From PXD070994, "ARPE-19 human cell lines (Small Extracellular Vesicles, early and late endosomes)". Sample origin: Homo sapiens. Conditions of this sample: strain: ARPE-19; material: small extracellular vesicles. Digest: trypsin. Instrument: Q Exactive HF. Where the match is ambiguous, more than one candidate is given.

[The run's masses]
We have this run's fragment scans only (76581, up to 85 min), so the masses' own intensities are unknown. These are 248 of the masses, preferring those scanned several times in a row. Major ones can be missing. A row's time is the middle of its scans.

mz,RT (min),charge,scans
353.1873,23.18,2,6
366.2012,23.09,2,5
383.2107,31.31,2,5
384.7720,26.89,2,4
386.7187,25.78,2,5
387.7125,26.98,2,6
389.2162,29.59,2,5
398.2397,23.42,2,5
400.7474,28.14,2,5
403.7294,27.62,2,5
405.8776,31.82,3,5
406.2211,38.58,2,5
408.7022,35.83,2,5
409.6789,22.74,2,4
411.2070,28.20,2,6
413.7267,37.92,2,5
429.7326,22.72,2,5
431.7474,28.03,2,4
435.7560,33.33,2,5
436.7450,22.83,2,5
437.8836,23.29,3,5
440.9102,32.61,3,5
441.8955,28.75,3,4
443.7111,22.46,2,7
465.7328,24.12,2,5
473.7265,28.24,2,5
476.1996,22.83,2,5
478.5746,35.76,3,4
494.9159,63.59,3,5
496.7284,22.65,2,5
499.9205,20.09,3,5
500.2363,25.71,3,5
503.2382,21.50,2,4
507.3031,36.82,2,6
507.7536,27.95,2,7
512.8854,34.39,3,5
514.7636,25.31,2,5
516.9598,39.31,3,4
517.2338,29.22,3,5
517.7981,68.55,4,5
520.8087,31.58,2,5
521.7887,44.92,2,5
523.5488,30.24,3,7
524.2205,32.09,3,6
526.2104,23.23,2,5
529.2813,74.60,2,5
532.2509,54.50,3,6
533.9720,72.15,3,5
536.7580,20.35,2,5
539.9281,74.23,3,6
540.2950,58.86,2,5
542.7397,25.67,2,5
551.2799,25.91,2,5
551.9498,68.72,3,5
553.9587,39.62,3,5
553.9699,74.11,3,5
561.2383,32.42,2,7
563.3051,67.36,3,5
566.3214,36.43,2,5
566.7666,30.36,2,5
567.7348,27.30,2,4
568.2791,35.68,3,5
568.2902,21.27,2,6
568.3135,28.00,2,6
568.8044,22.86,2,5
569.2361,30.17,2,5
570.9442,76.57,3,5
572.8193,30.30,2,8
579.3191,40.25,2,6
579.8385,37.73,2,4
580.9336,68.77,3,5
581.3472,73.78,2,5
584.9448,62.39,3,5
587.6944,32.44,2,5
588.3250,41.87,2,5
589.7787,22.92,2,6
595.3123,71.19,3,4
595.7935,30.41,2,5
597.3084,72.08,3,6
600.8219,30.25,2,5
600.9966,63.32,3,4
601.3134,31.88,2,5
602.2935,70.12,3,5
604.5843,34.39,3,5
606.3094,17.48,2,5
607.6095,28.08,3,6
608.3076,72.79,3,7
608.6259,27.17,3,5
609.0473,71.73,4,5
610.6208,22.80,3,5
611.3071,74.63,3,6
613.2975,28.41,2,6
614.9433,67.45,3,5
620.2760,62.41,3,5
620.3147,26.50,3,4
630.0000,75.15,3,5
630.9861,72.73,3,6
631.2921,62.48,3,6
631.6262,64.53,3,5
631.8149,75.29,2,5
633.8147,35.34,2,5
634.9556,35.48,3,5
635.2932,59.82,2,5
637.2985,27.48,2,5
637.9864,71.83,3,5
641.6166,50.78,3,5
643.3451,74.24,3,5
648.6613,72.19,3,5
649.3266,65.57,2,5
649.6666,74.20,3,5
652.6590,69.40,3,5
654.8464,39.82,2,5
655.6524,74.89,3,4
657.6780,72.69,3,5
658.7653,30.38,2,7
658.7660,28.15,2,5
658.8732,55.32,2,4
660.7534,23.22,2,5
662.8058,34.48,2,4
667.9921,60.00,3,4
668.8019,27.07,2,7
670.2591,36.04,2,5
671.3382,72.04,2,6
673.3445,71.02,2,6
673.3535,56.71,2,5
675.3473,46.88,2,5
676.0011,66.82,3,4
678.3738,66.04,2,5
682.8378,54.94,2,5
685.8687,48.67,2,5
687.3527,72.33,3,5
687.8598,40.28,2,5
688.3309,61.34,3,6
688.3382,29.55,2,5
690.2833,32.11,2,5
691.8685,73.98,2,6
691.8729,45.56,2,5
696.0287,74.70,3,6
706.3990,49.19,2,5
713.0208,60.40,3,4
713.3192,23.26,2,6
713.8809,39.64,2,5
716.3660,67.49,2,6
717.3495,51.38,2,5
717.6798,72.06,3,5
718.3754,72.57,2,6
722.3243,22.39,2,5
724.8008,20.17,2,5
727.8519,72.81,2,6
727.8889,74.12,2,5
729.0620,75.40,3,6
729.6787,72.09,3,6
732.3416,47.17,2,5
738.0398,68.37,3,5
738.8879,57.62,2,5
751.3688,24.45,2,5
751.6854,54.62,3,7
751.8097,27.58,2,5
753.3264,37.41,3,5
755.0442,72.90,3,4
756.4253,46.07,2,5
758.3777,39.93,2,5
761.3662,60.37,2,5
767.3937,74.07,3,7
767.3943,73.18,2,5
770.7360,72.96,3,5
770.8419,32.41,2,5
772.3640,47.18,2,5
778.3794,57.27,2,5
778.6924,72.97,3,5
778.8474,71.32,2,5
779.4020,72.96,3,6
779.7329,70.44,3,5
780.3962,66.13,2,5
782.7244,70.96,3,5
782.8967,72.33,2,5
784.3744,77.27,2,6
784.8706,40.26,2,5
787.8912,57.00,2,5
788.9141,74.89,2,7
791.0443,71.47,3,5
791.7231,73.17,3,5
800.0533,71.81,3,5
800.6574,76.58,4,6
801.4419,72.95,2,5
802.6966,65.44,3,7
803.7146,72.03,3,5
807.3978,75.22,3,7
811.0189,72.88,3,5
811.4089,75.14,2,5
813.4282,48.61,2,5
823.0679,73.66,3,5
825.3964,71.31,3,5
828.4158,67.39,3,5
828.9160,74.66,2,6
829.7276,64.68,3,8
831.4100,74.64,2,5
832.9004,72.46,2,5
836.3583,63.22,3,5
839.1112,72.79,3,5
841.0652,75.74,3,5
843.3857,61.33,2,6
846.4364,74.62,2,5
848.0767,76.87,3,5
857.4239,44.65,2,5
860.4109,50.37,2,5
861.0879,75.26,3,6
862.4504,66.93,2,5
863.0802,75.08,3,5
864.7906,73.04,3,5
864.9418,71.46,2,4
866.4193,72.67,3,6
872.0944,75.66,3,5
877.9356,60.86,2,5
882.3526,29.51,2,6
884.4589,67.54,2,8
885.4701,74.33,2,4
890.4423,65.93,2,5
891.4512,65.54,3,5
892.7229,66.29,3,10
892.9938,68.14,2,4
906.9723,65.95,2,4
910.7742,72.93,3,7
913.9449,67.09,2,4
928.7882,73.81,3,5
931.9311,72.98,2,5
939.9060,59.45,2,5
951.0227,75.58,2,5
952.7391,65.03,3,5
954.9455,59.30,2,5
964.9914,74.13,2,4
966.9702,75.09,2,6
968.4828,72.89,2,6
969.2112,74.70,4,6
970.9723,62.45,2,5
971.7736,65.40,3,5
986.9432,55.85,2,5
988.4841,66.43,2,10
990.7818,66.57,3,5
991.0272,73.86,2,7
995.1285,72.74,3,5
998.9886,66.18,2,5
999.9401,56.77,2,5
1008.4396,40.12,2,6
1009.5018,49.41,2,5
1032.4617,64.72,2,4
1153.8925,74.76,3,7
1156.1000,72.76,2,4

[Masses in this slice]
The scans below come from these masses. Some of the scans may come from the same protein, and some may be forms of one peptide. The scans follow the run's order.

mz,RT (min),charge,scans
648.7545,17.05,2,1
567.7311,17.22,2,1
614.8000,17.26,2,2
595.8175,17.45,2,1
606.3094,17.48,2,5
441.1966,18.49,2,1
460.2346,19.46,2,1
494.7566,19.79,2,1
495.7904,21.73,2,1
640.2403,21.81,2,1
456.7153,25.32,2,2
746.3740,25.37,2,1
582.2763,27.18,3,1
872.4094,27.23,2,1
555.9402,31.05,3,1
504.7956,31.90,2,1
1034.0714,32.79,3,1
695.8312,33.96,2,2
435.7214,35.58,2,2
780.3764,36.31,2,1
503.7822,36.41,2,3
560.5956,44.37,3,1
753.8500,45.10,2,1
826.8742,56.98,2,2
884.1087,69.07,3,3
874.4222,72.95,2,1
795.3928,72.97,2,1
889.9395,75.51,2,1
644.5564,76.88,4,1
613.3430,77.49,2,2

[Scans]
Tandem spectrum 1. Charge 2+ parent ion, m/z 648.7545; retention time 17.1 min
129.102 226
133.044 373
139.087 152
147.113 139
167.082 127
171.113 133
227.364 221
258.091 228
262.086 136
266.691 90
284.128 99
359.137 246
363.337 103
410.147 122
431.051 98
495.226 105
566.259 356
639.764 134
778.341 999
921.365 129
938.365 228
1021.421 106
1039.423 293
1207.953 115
Marked peaks: 147.113 y1 +K | 495.226 y4 +C(cam)ST | 566.259 y5 +A | 778.341 y7 +PD | 938.365 y8 +C(cam) | 1039.423 y9 +T | 258.091 b2 +C(cam)P | 359.137 b3 +T | 129.102 y1-H2O | 1021.421 y9-H2O | 133.044 a1 | 262.086 int TC(cam)
Possible sequences:
1) C(cam)PTC(cam)PDAC(cam)STK [99%]
Source protein: Integrin beta-5 (ITGB5, P18084)

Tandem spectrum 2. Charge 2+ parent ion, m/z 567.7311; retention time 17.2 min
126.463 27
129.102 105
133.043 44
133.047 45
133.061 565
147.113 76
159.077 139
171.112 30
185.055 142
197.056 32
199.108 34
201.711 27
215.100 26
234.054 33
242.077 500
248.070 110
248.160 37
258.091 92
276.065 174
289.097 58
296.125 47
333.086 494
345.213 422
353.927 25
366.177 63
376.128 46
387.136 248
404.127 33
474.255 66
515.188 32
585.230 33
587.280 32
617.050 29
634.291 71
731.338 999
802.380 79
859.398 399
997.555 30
Marked peaks: 147.113 y1 +K | 248.160 y2 +T | 345.213 y3 +P | 474.255 y4 +E | 634.291 y5 +C(cam) | 731.338 y6 +P | 366.177 y6++ | 802.380 y7 +A | 859.398 y8 +G | 276.065 b2 +DC(cam) | 333.086 b3 +G | 404.127 b4 +A | 129.102 y1-H2O | 248.070 a2 | 376.128 a4 | 171.112 int PT-CO | 199.108 int PT | 258.091 int PC(cam) | 289.097 int C(cam)GA | 387.136 int PC(cam)E | 585.230 int PC(cam)EPT | 133.043 Imm-C(cam)
Possible sequences:
1) DC(cam)GAPC(cam)EPTK [99%]
Source protein: Frizzled-1 (FZD1, Q9UP38)

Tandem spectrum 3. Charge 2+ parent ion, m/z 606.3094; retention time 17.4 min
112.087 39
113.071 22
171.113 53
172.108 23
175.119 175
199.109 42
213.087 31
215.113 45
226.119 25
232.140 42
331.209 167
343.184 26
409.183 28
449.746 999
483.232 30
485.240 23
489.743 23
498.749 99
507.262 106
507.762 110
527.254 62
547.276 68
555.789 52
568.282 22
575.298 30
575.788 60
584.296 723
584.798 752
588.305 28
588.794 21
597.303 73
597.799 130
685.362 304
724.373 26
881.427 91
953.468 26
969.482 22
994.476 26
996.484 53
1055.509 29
Marked peaks: 175.119 y1 +R | 232.140 y2 +G | 331.209 y3 +V | 588.305 y5 +QE | 685.362 y6 +P | 343.184 y6++ | 449.746 y8++ +GR | 507.262 y9++ +D | 555.789 y10++ +P | 199.109 b2 +TP | 527.254 b5 +DGR | 881.427 b8 +PQE | 215.113 y2-NH3 | 996.484 y9-NH3 | 498.749 y9-NH3++ | 547.276 y10-NH3++ | 171.113 a2 | 597.303 precursor-H2O++ | 597.799 precursor-NH3++ | 213.087 int PD | 226.119 int PQ | 112.087 Imm-R-NH3 | 507.762 y9++ 13C
Possible sequences:
1) TPDGRPQEVGR [99%]
Source protein: Integrin alpha-5 (ITGA5, P08648)

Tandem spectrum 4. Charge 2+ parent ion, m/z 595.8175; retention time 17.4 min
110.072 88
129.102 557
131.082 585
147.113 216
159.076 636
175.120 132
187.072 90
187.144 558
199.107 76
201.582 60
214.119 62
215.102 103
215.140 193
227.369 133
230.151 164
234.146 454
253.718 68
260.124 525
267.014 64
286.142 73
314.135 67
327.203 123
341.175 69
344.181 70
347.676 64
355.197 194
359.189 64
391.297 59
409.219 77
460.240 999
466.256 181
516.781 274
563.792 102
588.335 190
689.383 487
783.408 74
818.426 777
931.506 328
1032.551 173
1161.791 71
Marked peaks: 147.113 y1 +K | 234.146 y2 +S | 460.240 y4 +PE | 588.335 y5 +K | 689.383 y6 +T | 818.426 y7 +E | 931.506 y8 +L | 466.256 y8++ | 1032.551 y9 +T | 516.781 y9++ | 159.076 b2 +SA | 260.124 b3 +T | 129.102 y1-H2O | 355.197 b4-H2O | 131.082 a2 | 187.144 int TL-CO | 215.140 int TL | 230.151 int TK | 314.135 int PES | 327.203 int TKP | 344.181 int TLE
Possible sequences:
1) SATLETKPESK [99%]
Source protein: Interferon gamma receptor 1 (IFNGR1, P15260)

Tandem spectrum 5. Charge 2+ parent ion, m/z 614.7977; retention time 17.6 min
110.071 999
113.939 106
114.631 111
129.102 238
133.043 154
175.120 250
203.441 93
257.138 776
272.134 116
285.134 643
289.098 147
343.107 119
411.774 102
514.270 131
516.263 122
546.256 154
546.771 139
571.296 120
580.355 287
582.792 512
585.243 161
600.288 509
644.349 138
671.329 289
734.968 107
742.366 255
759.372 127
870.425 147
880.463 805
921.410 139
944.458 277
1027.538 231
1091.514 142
Marked peaks: 175.120 y1 +R | 516.263 y4 +PM(ox)P | 644.349 y5 +K | 759.372 y6 +D | 944.458 y8 +GQ | 1091.514 y9 +F | 285.134 b2 +HF | 585.243 b5 +GQD | 580.355 y5-CH4SO | 742.366 y6-NH3 | 870.425 y7-NH3 | 880.463 y8-CH4SO | 257.138 a2 | 110.071 Imm-H
Possible sequences:
1) HFGQDKPM(ox)PR [99%]
Source protein: 17-beta-hydroxysteroid dehydrogenase type 2 (HSD17B2, P37059)

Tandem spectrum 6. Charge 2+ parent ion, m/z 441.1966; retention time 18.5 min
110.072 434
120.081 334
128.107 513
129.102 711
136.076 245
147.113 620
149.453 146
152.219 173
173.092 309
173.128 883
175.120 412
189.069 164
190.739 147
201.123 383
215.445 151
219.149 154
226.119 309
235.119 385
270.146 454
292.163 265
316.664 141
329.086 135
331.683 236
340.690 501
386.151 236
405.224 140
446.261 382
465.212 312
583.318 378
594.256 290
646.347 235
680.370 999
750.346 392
Marked peaks: 147.113 y1 +K | 465.212 y4 +GC(cam)T | 594.256 y5 +E | 750.346 y7 +GV | 189.069 b2 +MG | 129.102 y1-H2O
Possible sequences:
1) MGVEGC(cam)TK [98%]
Source protein: CD81 antigen (CD81, P60033)

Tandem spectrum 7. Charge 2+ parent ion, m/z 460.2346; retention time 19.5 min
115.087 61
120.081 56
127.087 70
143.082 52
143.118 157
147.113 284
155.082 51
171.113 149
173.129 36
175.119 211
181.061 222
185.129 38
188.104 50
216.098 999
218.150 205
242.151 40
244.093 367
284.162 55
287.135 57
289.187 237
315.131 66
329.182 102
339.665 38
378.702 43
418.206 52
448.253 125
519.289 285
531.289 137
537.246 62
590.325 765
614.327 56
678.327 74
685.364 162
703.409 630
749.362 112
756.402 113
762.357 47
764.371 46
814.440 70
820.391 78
Marked peaks: 175.119 y1 +R | 418.206 y3 +QD | 531.289 y4 +L | 678.327 y5 +M(ox) | 339.665 y5++ | 749.362 y6 +A | 820.391 y7 +A | 171.113 b2 +VA | 242.151 b3 +A | 614.327 y5-CH4SO | 685.364 y6-CH4SO | 756.402 y7-CH4SO | 143.118 a2
Possible sequences:
1) VAAM(ox)LQDR [99%]
Source protein: 17-beta-hydroxysteroid dehydrogenase type 2 (HSD17B2, P37059)

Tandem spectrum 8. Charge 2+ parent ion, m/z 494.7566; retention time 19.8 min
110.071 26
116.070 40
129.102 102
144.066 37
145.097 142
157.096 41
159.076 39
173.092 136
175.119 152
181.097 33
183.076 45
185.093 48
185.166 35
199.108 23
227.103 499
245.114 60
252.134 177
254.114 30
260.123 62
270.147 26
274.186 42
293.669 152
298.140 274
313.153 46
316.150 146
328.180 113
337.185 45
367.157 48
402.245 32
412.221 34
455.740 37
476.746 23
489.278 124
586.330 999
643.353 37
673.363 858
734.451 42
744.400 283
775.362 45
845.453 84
Marked peaks: 175.119 y1 +R | 402.245 y3 +VQ | 586.330 y5 +SP | 293.669 y5++ | 673.363 y6 +S | 337.185 y6++ | 316.150 b3 +EVS | 328.180 y6-H2O++ | 298.140 b3-H2O | 157.096 int SP-CO | 185.093 int SP | 412.221 int SPVQ
Possible sequences:
1) EVSSSPVQR [55%]
2) EVSSPSVQR [30%]
Source protein: Myelin regulatory factor-like protein (MYRFL, Q96LU7), if the peptide is right

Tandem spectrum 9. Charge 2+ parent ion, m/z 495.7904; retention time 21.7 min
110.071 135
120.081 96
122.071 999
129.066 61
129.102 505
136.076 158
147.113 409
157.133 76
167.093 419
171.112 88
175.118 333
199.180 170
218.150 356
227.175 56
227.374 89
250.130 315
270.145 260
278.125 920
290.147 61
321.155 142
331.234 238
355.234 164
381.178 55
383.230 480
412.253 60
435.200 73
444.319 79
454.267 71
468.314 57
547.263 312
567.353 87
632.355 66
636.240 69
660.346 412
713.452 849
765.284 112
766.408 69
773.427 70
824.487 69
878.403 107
Marked peaks: 147.113 y1 +K | 218.150 y2 +A | 331.234 y3 +L | 444.319 y4 +I | 547.263 b5 | 660.346 b6 +I | 773.427 b7 +L | 129.102 y1-H2O | 321.155 b3-H2O | 632.355 a6 | 110.071 Imm-H
Possible sequences:
1) D(-h2o)IQHAILAK [85%]
Source protein: 17-beta-hydroxysteroid dehydrogenase type 2 (HSD17B2, P37059)

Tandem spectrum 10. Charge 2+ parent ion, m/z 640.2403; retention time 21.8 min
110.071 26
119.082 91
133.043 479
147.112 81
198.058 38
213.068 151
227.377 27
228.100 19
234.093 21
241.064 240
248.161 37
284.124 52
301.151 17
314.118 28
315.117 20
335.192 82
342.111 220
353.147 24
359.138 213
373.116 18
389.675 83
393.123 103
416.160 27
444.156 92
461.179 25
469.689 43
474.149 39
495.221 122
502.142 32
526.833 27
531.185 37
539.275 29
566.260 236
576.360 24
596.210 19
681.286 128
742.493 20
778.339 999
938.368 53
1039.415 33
Against scan 1, the neutral mass is about 17.03 Da lighter. Shared peaks include that scan's y1, y4, y5, y7, y8 and y9. Shifted by that mass: scan 1's b2 to 241.064, b3 to 342.111.
Marked peaks: 147.112 y1 +K | 248.161 y2 +T | 335.192 y3 +S | 495.221 y4 +C(cam) | 566.260 y5 +A | 681.286 y6 +D | 778.339 y7 +P | 389.675 y7++ | 938.368 y8 +C(cam) | 469.689 y8++ | 1039.415 y9 +T | 241.064 b2 +C(pyrocam)P | 342.111 b3 +T | 502.142 b4 +C(cam) | 461.179 y8-NH3++ | 213.068 a2 | 314.118 a3 | 474.149 a4 | 284.124 int PDA | 359.138 int PTC(cam) | 373.116 int C(cam)PD | 444.156 int C(cam)PDA | 531.185 int PDAC(cam)S | 133.043 Imm-C(cam)
Possible sequences:
1) C(pyrocam)PTC(cam)PDAC(cam)STK [75%]
Source protein: Integrin beta-5 (ITGB5, P18084), if the peptide is right

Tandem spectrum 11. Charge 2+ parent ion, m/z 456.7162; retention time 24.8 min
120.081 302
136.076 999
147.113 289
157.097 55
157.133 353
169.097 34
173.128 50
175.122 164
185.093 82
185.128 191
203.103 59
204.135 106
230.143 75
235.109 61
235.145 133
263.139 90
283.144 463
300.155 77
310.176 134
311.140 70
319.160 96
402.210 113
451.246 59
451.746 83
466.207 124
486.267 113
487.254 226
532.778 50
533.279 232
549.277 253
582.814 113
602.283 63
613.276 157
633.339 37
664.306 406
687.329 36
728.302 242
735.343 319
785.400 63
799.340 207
Marked peaks: 466.207 y4 | 613.276 y5 +F | 728.302 y6 +D | 799.340 y7 +A | 185.128 b2 +IA | 300.155 b3 +D | 402.210 y4-CH4SO | 549.277 y5-CH4SO | 664.306 y6-CH4SO | 735.343 y7-CH4SO | 157.133 a2 | 120.081 Imm-F
Possible sequences:
1) IADFGM(ox)SR [99%]
Source protein: Discoidin domain-containing receptor 2 (DDR2, Q16832) (or a close relative)

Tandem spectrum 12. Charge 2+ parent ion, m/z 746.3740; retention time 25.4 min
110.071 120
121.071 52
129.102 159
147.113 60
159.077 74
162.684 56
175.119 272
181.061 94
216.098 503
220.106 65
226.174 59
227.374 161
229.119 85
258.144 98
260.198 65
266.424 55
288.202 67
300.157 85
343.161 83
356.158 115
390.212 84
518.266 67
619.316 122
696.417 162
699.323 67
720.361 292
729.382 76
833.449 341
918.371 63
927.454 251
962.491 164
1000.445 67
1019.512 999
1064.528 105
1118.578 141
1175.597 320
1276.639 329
Marked peaks: 175.119 y1 +R | 390.212 y3 +NT | 518.266 y4 +Q | 619.316 y5 +T | 720.361 y6 +T | 833.449 y7 +L | 962.491 y8 +E | 1019.512 y9 +G | 1118.578 y10 +V | 1175.597 y11 +G | 1276.639 y12 +T | 216.098 b2 +SQ | 356.158 b4-H2O | 159.077 int TG | 258.144 int TGV | 300.157 int GEL | 343.161 int GVGE
Possible sequences:
1) SQTGVGELTTQNTR [99%]
Source protein: Exocyst complex component 4 (EXOC4, Q96A65)

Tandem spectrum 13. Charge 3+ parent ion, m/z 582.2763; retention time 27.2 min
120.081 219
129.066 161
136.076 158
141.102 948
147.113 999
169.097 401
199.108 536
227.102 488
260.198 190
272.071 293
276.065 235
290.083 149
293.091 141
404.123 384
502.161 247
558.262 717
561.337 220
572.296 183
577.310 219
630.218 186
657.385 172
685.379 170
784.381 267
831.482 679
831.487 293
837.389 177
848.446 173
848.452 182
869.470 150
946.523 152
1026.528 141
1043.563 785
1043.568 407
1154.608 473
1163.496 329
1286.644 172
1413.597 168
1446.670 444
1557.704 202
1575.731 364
Marked peaks: 147.113 y1 +K | 260.198 y2 +I | 561.337 y5 +PGF | 831.482 y7 +NR | 946.523 y8 +D | 1043.563 y9 +P | 1286.644 y11 +DQ | 1446.670 y12 +C(cam) | 1575.731 y13 +E | 558.262 y14+++ +P | 169.097 b2 +AP | 1026.528 y9-NH3 | 1154.608 y10-NH3 | 577.310 y10-H2O++ | 1557.704 y13-H2O | 141.102 a2 | 199.108 int PE-CO | 227.102 int PE | 272.071 int EC(cam)-H2O | 276.065 int C(cam)D | 290.083 int EC(cam) | 404.123 int C(cam)DQ | 502.161 int PEC(cam)D | 630.218 int PEC(cam)DQ | 120.081 Imm-F
Possible sequences:
1) APEC(cam)DQPDNRPGFIK via the M+1 peak [99%]
Source protein: Sodium/myo-inositol cotransporter (SLC5A3, P53794)

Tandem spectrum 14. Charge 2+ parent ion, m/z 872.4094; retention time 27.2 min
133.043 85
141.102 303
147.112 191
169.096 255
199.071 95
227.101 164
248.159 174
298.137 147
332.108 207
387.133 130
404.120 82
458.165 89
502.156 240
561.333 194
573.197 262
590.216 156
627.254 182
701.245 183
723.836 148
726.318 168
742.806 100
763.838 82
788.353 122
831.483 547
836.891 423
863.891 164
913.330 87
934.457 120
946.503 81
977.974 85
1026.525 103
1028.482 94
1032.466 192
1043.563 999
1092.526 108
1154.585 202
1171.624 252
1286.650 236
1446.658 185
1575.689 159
Marked peaks: 147.112 y1 +K | 561.333 y5 | 831.483 y7 +NR | 946.503 y8 +D | 1043.563 y9 +P | 1171.624 y10 +Q | 1286.650 y11 +D | 1446.658 y12 +C(cam) | 723.836 y12++ | 1575.689 y13 +E | 788.353 y13++ | 836.891 y14++ +P | 169.096 b2 +AP | 298.137 b3 +E | 458.165 b4 +C(cam) | 573.197 b5 +D | 701.245 b6 +Q | 913.330 b8 +PD | 742.806 b13++ | 1026.525 y9-NH3 | 1154.585 y10-NH3 | 141.102 a2 | 863.891 precursor-NH3++ | 227.101 int PE | 387.133 int PEC(cam) | 404.120 int C(cam)DQ | 502.156 int PEC(cam)D | 133.043 Imm-C(cam)
Possible sequences:
1) APEC(cam)DQPDNRPGFIK [99%]
Source protein: Sodium/myo-inositol cotransporter (SLC5A3, P53794)

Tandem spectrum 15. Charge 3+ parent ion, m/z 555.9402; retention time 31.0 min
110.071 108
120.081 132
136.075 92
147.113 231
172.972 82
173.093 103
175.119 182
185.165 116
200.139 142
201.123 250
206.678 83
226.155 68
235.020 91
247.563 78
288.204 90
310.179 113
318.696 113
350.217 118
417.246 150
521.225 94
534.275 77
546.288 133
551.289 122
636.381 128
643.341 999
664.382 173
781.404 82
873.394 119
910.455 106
Marked peaks: 175.119 y1 +R | 288.204 y2 +I | 417.246 y3 +E | 546.288 y4 +E | 643.341 y5 +P | 873.394 y7 +DD | 350.217 b3 +LVH | 551.289 b5 +SN | 664.382 b6 +L | 185.165 a2 | 636.381 a6 | 110.071 Imm-H
Possible sequences:
1) LVHSNLEDDPEEIR [99%]
Source protein: Intraflagellar transport protein 22 homolog (IFT22, Q9H7X7)

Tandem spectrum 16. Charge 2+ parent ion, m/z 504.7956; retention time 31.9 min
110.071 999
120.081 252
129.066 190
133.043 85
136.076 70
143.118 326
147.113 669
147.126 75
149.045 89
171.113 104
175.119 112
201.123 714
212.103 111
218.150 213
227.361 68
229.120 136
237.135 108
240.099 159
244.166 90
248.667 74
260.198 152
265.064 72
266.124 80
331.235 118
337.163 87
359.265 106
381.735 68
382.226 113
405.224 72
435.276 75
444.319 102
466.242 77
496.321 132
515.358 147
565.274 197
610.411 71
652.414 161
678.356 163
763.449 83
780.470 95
Relative to scan 9, this peptide measures about 18.01 Da heavier. Recurring here: that scan's y1, y2, y3 and y4. Shifted by that mass: scan 9's b5 to 565.274, b6 to 678.356.
Marked peaks: 147.113 y1 +K | 218.150 y2 +A | 331.235 y3 +L | 444.319 y4 +I | 515.358 y5 +A | 652.414 y6 +H | 780.470 y7 +Q | 229.120 b2 +DI | 565.274 b5 +QHA | 678.356 b6 +I | 763.449 y7-NH3 | 382.226 y7-NH3++ | 201.123 a2 | 266.124 int QH | 337.163 int QHA | 110.071 Imm-H
Possible sequences:
1) DIQHAILAK [99%]
Source protein: 17-beta-hydroxysteroid dehydrogenase type 2 (HSD17B2, P37059)

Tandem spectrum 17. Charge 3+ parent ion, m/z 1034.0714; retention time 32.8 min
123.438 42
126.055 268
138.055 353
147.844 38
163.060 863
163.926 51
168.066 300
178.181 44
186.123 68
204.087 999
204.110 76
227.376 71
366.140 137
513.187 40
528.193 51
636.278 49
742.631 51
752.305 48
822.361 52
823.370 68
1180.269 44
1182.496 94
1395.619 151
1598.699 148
Marked peaks: nothing assigned
Possible sequences: no confident match

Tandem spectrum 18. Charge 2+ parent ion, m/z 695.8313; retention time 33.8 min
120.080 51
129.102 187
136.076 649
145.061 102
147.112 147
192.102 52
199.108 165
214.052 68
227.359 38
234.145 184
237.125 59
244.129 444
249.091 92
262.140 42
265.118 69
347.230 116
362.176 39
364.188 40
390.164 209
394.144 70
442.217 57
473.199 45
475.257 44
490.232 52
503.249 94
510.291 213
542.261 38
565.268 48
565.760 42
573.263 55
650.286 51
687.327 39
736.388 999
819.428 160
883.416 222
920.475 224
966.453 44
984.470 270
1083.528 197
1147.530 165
Marked peaks: 147.112 y1 +K | 234.145 y2 +S | 347.230 y3 +L | 510.291 y4 +Y | 736.388 y6 +PE | 883.416 y7 +M(ox) | 442.217 y7++ | 984.470 y8 +T | 1147.530 y9 +Y | 145.061 b2 +SG | 244.129 b3 +V | 129.102 y1-H2O | 819.428 y7-CH4SO | 920.475 y8-CH4SO | 966.453 y8-H2O | 565.268 y9-H2O++ | 565.760 y9-NH3++ | 490.232 b5-H2O | 687.327 precursor-NH3++ | 237.125 int YT-CO | 249.091 int TM(ox) | 265.118 int YT | 364.188 int VYT | 390.164 int PEY | 503.249 int PEYL | 136.076 Imm-Y
Possible sequences:
1) SGVYTM(ox)PEYLSK [99%]
Source protein: Sodium/myo-inositol cotransporter (SLC5A3, P53794)

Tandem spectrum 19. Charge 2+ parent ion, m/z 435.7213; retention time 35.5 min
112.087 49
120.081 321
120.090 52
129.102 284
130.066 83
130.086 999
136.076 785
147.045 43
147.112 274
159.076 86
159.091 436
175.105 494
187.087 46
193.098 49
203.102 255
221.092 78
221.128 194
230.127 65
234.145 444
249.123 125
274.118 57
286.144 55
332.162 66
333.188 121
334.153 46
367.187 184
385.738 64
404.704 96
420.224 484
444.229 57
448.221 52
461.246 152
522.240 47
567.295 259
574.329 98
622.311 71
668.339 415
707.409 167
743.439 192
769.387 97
Marked peaks: 147.112 y1 +K | 234.145 y2 +S | 420.224 y3 +W | 567.295 y4 +F | 668.339 y5 +T | 769.387 y6 +T | 203.102 b2 +TT | 129.102 y1-H2O | 130.086 y1-NH3 | 286.144 b3-H2O | 175.105 a2 | 221.128 int TF-CO | 249.123 int TF | 274.118 int WS | 334.153 int FW | 120.081 Imm-F | 159.091 Imm-W
Possible sequences:
1) TTTFWSK [99%]
Source protein: Sodium/myo-inositol cotransporter (SLC5A3, P53794)

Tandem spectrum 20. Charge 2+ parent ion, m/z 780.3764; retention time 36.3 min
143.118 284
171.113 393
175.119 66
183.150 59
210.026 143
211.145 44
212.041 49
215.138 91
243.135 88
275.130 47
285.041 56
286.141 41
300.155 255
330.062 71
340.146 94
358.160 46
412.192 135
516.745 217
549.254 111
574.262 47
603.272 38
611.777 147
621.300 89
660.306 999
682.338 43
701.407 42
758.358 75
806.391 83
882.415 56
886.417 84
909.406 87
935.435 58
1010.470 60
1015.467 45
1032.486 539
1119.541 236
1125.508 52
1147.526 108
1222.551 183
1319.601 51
Marked peaks: 275.130 y2 +QQ | 412.192 y3 +H | 549.254 y4 +H | 806.391 y7 +GSL | 935.435 y8 +E | 1032.486 y9 +P | 516.745 y9++ | 1147.526 y10 +D | 574.262 y10++ | 171.113 b2 +GL | 300.155 b3 +E | 1015.467 y9-NH3 | 143.118 a2 | 215.138 int LE-CO | 243.135 int LE | 358.160 int ELD | 621.300 int PEGSLH
Possible sequences:
1) GLELDPEGSLHHQQ [99%]
Source protein: Integrin alpha-5 (ITGA5, P08648)

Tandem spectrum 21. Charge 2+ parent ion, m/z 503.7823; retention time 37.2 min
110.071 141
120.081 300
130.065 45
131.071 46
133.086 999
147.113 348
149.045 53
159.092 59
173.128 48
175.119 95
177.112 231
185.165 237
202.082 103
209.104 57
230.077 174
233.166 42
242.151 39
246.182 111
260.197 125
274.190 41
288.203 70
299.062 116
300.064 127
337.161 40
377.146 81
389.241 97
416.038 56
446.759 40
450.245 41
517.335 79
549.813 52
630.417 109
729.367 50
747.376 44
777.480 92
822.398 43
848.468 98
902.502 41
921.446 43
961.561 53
Marked peaks: 147.113 y1 +K | 260.197 y2 +I | 389.241 y3 +E | 517.335 y4 +K | 630.417 y5 +L | 777.480 y6 +F | 446.759 y7++ +D | 230.077 b2 +ND | 377.146 b3 +F | 202.082 a2 | 120.081 Imm-F
Possible sequences:
1) NDFLKEIK [99%]
Source protein: Discoidin domain-containing receptor 2 (DDR2, Q16832)

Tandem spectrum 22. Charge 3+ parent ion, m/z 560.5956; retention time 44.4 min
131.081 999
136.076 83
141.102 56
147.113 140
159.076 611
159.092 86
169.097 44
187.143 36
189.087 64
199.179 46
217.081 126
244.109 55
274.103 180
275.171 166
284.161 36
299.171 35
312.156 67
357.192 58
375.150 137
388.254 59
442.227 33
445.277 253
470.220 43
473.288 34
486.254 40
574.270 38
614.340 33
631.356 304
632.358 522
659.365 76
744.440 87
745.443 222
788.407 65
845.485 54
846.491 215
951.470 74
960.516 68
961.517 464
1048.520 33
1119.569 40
Marked peaks: nothing assigned
Possible sequences: unidentified
Some peaks fit a peptide that may have been co-isolated: SADTLWGIQK, 2+, precursor 559.80. Ions: 147.113 y1 | 159.076 b2 | 274.103 b3 | 275.171 y2 | 375.150 b4 | 388.254 y3 | 445.277 y4 | 631.356 y5 | 744.440 y6 | 845.485 y7 | 960.516 y8

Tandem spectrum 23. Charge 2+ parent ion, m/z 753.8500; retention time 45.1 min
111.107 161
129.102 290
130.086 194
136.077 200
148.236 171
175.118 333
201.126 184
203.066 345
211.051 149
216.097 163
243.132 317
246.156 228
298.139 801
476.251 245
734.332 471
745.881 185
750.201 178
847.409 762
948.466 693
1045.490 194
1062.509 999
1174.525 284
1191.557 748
Marked peaks: 175.118 y1 +R | 246.156 y2 +A | 476.251 y4 +TE | 734.332 y6 +T(fo)E | 847.409 y7 +L | 948.466 y8 +T | 1062.509 y9 +N | 1191.557 y10 +E | 203.066 b2 +DS | 1045.490 y9-NH3 | 1174.525 y10-NH3 | 298.139 b3-H2O | 201.126 int SL | 216.097 int NT | 243.132 int LE
Possible sequences:
1) DSLENTLT(fo)ETEAR [80%]
2) DSLENTLTET(fo)EAR [5%]

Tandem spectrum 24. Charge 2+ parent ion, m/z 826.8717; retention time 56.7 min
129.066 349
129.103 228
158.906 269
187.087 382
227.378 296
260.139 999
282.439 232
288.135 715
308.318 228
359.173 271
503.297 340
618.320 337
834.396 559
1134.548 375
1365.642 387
Marked peaks: 503.297 y4 | 618.320 y5 +N(deam) | 834.396 y7 +SE | 1134.548 y10 +SNV | 288.135 b2 +TW | 359.173 b3 +A | 129.103 y1-H2O | 260.139 a2
Possible sequences:
1) TWAC(cam)SNVSEN(deam)GWLK [90%]
Source protein: Epithelial membrane protein 3 (EMP3, P54852)

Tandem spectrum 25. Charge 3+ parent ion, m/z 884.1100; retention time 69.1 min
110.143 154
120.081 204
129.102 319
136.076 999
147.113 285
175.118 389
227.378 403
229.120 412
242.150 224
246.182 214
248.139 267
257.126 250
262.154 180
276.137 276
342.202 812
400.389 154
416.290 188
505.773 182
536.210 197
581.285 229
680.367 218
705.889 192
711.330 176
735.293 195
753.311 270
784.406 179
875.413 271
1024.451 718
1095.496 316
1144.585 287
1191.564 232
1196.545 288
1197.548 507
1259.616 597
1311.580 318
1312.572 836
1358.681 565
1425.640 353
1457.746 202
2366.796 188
Marked peaks: 147.113 y1 +K | 246.182 y2 +V | 416.290 y4 +AV | 1144.585 y11 | 1259.616 y12 +D | 1358.681 y13 +V | 1457.746 y14 +V | 276.137 b2 +QF | 753.311 b6 | 129.102 y1-H2O | 536.210 b4-H2O | 248.139 a2 | 120.081 Imm-F | 136.076 Imm-Y
Possible sequences:
1) QFYDQALQQAVVDDDANNAKAVVK [90%]
Source protein: CD81 antigen (CD81, P60033)

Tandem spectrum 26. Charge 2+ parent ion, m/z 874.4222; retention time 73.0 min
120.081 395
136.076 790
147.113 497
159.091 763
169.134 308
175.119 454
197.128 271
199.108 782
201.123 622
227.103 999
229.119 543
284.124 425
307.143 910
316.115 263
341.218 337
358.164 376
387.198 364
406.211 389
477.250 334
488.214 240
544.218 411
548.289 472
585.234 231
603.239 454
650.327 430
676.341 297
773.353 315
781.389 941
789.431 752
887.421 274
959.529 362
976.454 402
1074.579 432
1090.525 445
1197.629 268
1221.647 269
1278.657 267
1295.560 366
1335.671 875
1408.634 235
Marked peaks: 147.113 y1 +K | 307.143 y2 +C(cam) | 406.211 y3 +V | 477.250 y4 +A | 548.289 y5 +A | 676.341 y6 +Q | 789.431 y7 +L | 959.529 y9 +AV | 1074.579 y10 +D | 1221.647 y11 +F | 1278.657 y12 +G | 1335.671 y13 +G | 781.389 y15++ +PE | 284.124 b3 +DAP | 199.108 int PE-CO | 227.103 int PE | 341.218 int VLQ | 488.214 int PEGGF | 603.239 int PEGGFD | 120.081 Imm-F
Possible sequences:
1) DAPEGGFDAVLQAAVC(cam)K [99%]
Source protein: Integrin beta-5 (ITGB5, P18084)

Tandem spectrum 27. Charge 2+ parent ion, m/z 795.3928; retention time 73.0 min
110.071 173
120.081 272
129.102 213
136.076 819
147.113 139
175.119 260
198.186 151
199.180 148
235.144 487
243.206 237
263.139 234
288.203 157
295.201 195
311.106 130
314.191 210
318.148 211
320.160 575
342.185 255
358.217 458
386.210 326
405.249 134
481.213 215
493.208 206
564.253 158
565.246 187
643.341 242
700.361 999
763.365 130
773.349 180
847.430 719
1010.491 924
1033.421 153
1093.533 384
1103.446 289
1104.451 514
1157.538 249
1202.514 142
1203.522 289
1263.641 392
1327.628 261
Marked peaks: 175.119 y1 +R | 288.203 y2 +L | 643.341 y5 +PEE | 700.361 y6 +G | 847.430 y7 +F | 1010.491 y8 +Y | 1157.538 y9 +M(ox) | 1327.628 y11 +GL | 263.139 b2 +VY | 320.160 b3 +G | 1093.533 y9-CH4SO | 1263.641 y11-CH4SO | 235.144 a2 | 311.106 int M(ox)Y | 318.148 int GLM(ox) | 481.213 int YGLM(ox) | 120.081 Imm-F | 136.076 Imm-Y
Possible sequences:
1) VYGLM(ox)YFGPEELR [90%]
Source protein: Frizzled-1 (FZD1, Q9UP38)

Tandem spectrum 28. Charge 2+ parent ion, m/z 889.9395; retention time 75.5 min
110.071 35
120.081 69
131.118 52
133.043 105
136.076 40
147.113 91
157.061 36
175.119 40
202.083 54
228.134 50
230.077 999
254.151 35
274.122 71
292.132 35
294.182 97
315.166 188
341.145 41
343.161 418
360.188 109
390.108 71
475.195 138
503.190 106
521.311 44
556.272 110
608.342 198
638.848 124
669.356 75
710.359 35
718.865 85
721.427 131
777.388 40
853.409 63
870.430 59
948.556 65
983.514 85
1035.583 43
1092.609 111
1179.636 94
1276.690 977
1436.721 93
Marked peaks: 147.113 y1 +K | 294.182 y2 +F | 521.311 y4 +NL | 608.342 y5 +S | 721.427 y6 +I | 948.556 y8 +NI | 1035.583 y9 +S | 1092.609 y10 +G | 1179.636 y11 +S | 1276.690 y12 +P | 638.848 y12++ | 1436.721 y13 +C(cam) | 718.865 y13++ | 230.077 b2 +N(deam)N | 343.161 b3 +L | 503.190 b4 +C(cam) | 710.359 y13-NH3++ | 202.083 a2 | 315.166 a3 | 475.195 a4 | 228.134 int NL | 274.122 int LC(cam) | 556.272 int PSGSNI | 120.081 Imm-F | 133.043 Imm-C(cam)
Possible sequences:
1) N(deam)NLC(cam)PSGSNIISNLFK [55%]
2) NN(deam)LC(cam)PSGSNIISNLFK [40%]
Source protein: CD81 antigen (CD81, P60033)

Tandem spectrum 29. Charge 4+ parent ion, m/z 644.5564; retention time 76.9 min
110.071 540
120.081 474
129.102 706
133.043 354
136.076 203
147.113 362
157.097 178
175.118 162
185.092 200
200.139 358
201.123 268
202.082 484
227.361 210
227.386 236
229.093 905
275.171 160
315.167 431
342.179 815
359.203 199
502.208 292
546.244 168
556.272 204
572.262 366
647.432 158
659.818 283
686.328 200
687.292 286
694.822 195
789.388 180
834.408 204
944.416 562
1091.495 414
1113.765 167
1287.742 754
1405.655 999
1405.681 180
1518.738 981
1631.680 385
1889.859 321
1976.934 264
Marked peaks: 147.113 y1 +K | 275.171 y2 +Q | 572.262 y4 +C(cam)H | 687.292 y5 +D | 944.416 y7 +KE | 1091.495 y8 +F | 546.244 y8++ | 659.818 y10++ +NL | 1405.655 y11 +S | 1518.738 y12 +I | 1976.934 y17 | 229.093 b2 +NN | 342.179 b3 +L | 502.208 b4 +C(cam) | 129.102 y1-H2O | 694.822 y11-NH3++ | 157.097 int PS-CO | 185.092 int PS | 201.123 int IS | 202.082 int SN | 315.167 int SNI | 556.272 int PSGSNI | 110.071 Imm-H | 120.081 Imm-F | 133.043 Imm-C(cam)
Possible sequences:
1) NNLC(cam)PSGSNIISNLFKEDC(cam)HQK [99%]
Source protein: CD81 antigen (CD81, P60033)

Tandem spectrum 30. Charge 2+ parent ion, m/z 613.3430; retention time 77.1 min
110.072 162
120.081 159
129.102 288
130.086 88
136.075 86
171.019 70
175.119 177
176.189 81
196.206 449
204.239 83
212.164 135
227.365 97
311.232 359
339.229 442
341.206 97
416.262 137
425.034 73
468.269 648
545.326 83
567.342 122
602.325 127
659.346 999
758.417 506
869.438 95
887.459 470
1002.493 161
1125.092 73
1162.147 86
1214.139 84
Marked peaks: 175.119 y1 +R | 567.342 y4 +VHR | 659.346 b6 | 758.417 b7 +V | 110.072 Imm-H | 136.075 Imm-Y
Possible sequences:
1) (pyro)-QSAILYVHRR [80%]
Source protein: Zinc finger protein 721 (ZNF721, Q8TF20), if the peptide is right

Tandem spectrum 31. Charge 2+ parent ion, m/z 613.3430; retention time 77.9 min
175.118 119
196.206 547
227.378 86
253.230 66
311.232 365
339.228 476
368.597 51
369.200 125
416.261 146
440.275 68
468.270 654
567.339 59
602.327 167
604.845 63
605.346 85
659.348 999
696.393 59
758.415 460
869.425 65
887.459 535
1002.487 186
Marked peaks: 175.118 y1 +R | 468.270 y3 +HR | 567.339 y4 +V | 659.348 b6 | 758.415 b7 +V
Possible sequences:
1) (pyro)-QSAILYVHRR [80%]
Source protein: Zinc finger protein 721 (ZNF721, Q8TF20), if the peptide is right

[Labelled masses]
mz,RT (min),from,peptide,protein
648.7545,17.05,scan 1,C(cam)PTC(cam)PDAC(cam)STK,ITGB5
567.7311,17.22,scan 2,DC(cam)GAPC(cam)EPTK,FZD1
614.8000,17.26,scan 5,HFGQDKPM(ox)PR,HSD17B2
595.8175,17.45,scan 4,SATLETKPESK,IFNGR1
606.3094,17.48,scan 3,TPDGRPQEVGR,ITGA5
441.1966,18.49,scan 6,MGVEGC(cam)TK,CD81
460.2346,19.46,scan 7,VAAM(ox)LQDR,HSD17B2
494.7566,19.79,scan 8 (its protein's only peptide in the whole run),EVSSSPVQR (uncertain),"MYRFL, if the peptide is right (rests on one peptide)"
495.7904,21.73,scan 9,D(-h2o)IQHAILAK,HSD17B2
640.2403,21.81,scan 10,C(pyrocam)PTC(cam)PDAC(cam)STK (uncertain),"ITGB5, if the peptide is right"
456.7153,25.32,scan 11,IADFGM(ox)SR,DDR2 (or a close relative)
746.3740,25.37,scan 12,SQTGVGELTTQNTR,EXOC4
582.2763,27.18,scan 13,APEC(cam)DQPDNRPGFIK via the M+1 peak,SLC5A3
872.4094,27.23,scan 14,APEC(cam)DQPDNRPGFIK,SLC5A3
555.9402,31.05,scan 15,LVHSNLEDDPEEIR,IFT22
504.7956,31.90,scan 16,DIQHAILAK,HSD17B2
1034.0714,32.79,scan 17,unlabelled,-
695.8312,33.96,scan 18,SGVYTM(ox)PEYLSK,SLC5A3
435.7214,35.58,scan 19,TTTFWSK,SLC5A3
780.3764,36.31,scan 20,GLELDPEGSLHHQQ,ITGA5
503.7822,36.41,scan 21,NDFLKEIK,DDR2
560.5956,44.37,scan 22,unlabelled,-
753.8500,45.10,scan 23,DSLENTLT(fo)ETEAR (site uncertain),-
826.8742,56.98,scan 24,TWAC(cam)SNVSEN(deam)GWLK,EMP3
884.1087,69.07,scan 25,QFYDQALQQAVVDDDANNAKAVVK,CD81
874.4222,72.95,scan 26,DAPEGGFDAVLQAAVC(cam)K,ITGB5
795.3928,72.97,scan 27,VYGLM(ox)YFGPEELR,FZD1
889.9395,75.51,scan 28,N(deam)NLC(cam)PSGSNIISNLFK (site uncertain),CD81
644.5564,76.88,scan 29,NNLC(cam)PSGSNIISNLFKEDC(cam)HQK,CD81
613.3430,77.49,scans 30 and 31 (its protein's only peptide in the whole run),(pyro)-QSAILYVHRR (uncertain),"ZNF721, if the peptide is right (rests on one peptide)"

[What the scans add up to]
- Scans 1 and 26: 2 peptides of Integrin beta-5 (ITGB5, P18084). These scans cover residues 244-260 and 628-638 of its 799 residues. Scan 10 may belong here too.
- Scans 2 and 27: 2 peptides of Frizzled-1 (FZD1, Q9UP38). These scans cover residues 295-317 of its 647 residues.
- Scans 3 and 20: 2 peptides of Integrin alpha-5 (ITGA5, P08648). These scans cover residues 354-364 and 879-892 of its 1049 residues.
- Scans 5, 7, 9 and 16: 3 peptides of 17-beta-hydroxysteroid dehydrogenase type 2 (HSD17B2, P37059). These scans cover residues 152-159, 324-332 and 366-375 of its 387 residues.
- Scans 6, 25, 28 and 29: 4 peptides of CD81 antigen (CD81, P60033). These scans cover residues 1-8, 125-148 and 172-193 of its 236 residues.
- Scans 11 and 21: 2 peptides of Discoidin domain-containing receptor 2 (DDR2, Q16832). These scans cover residues 620-627 and 726-733 of its 855 residues. 1 of the peptides could also come from a close relative.
- Scans 13, 14, 18 and 19: 3 peptides of Sodium/myo-inositol cotransporter (SLC5A3, P53794). These scans cover residues 104-115, 493-507 and 543-549 of its 718 residues.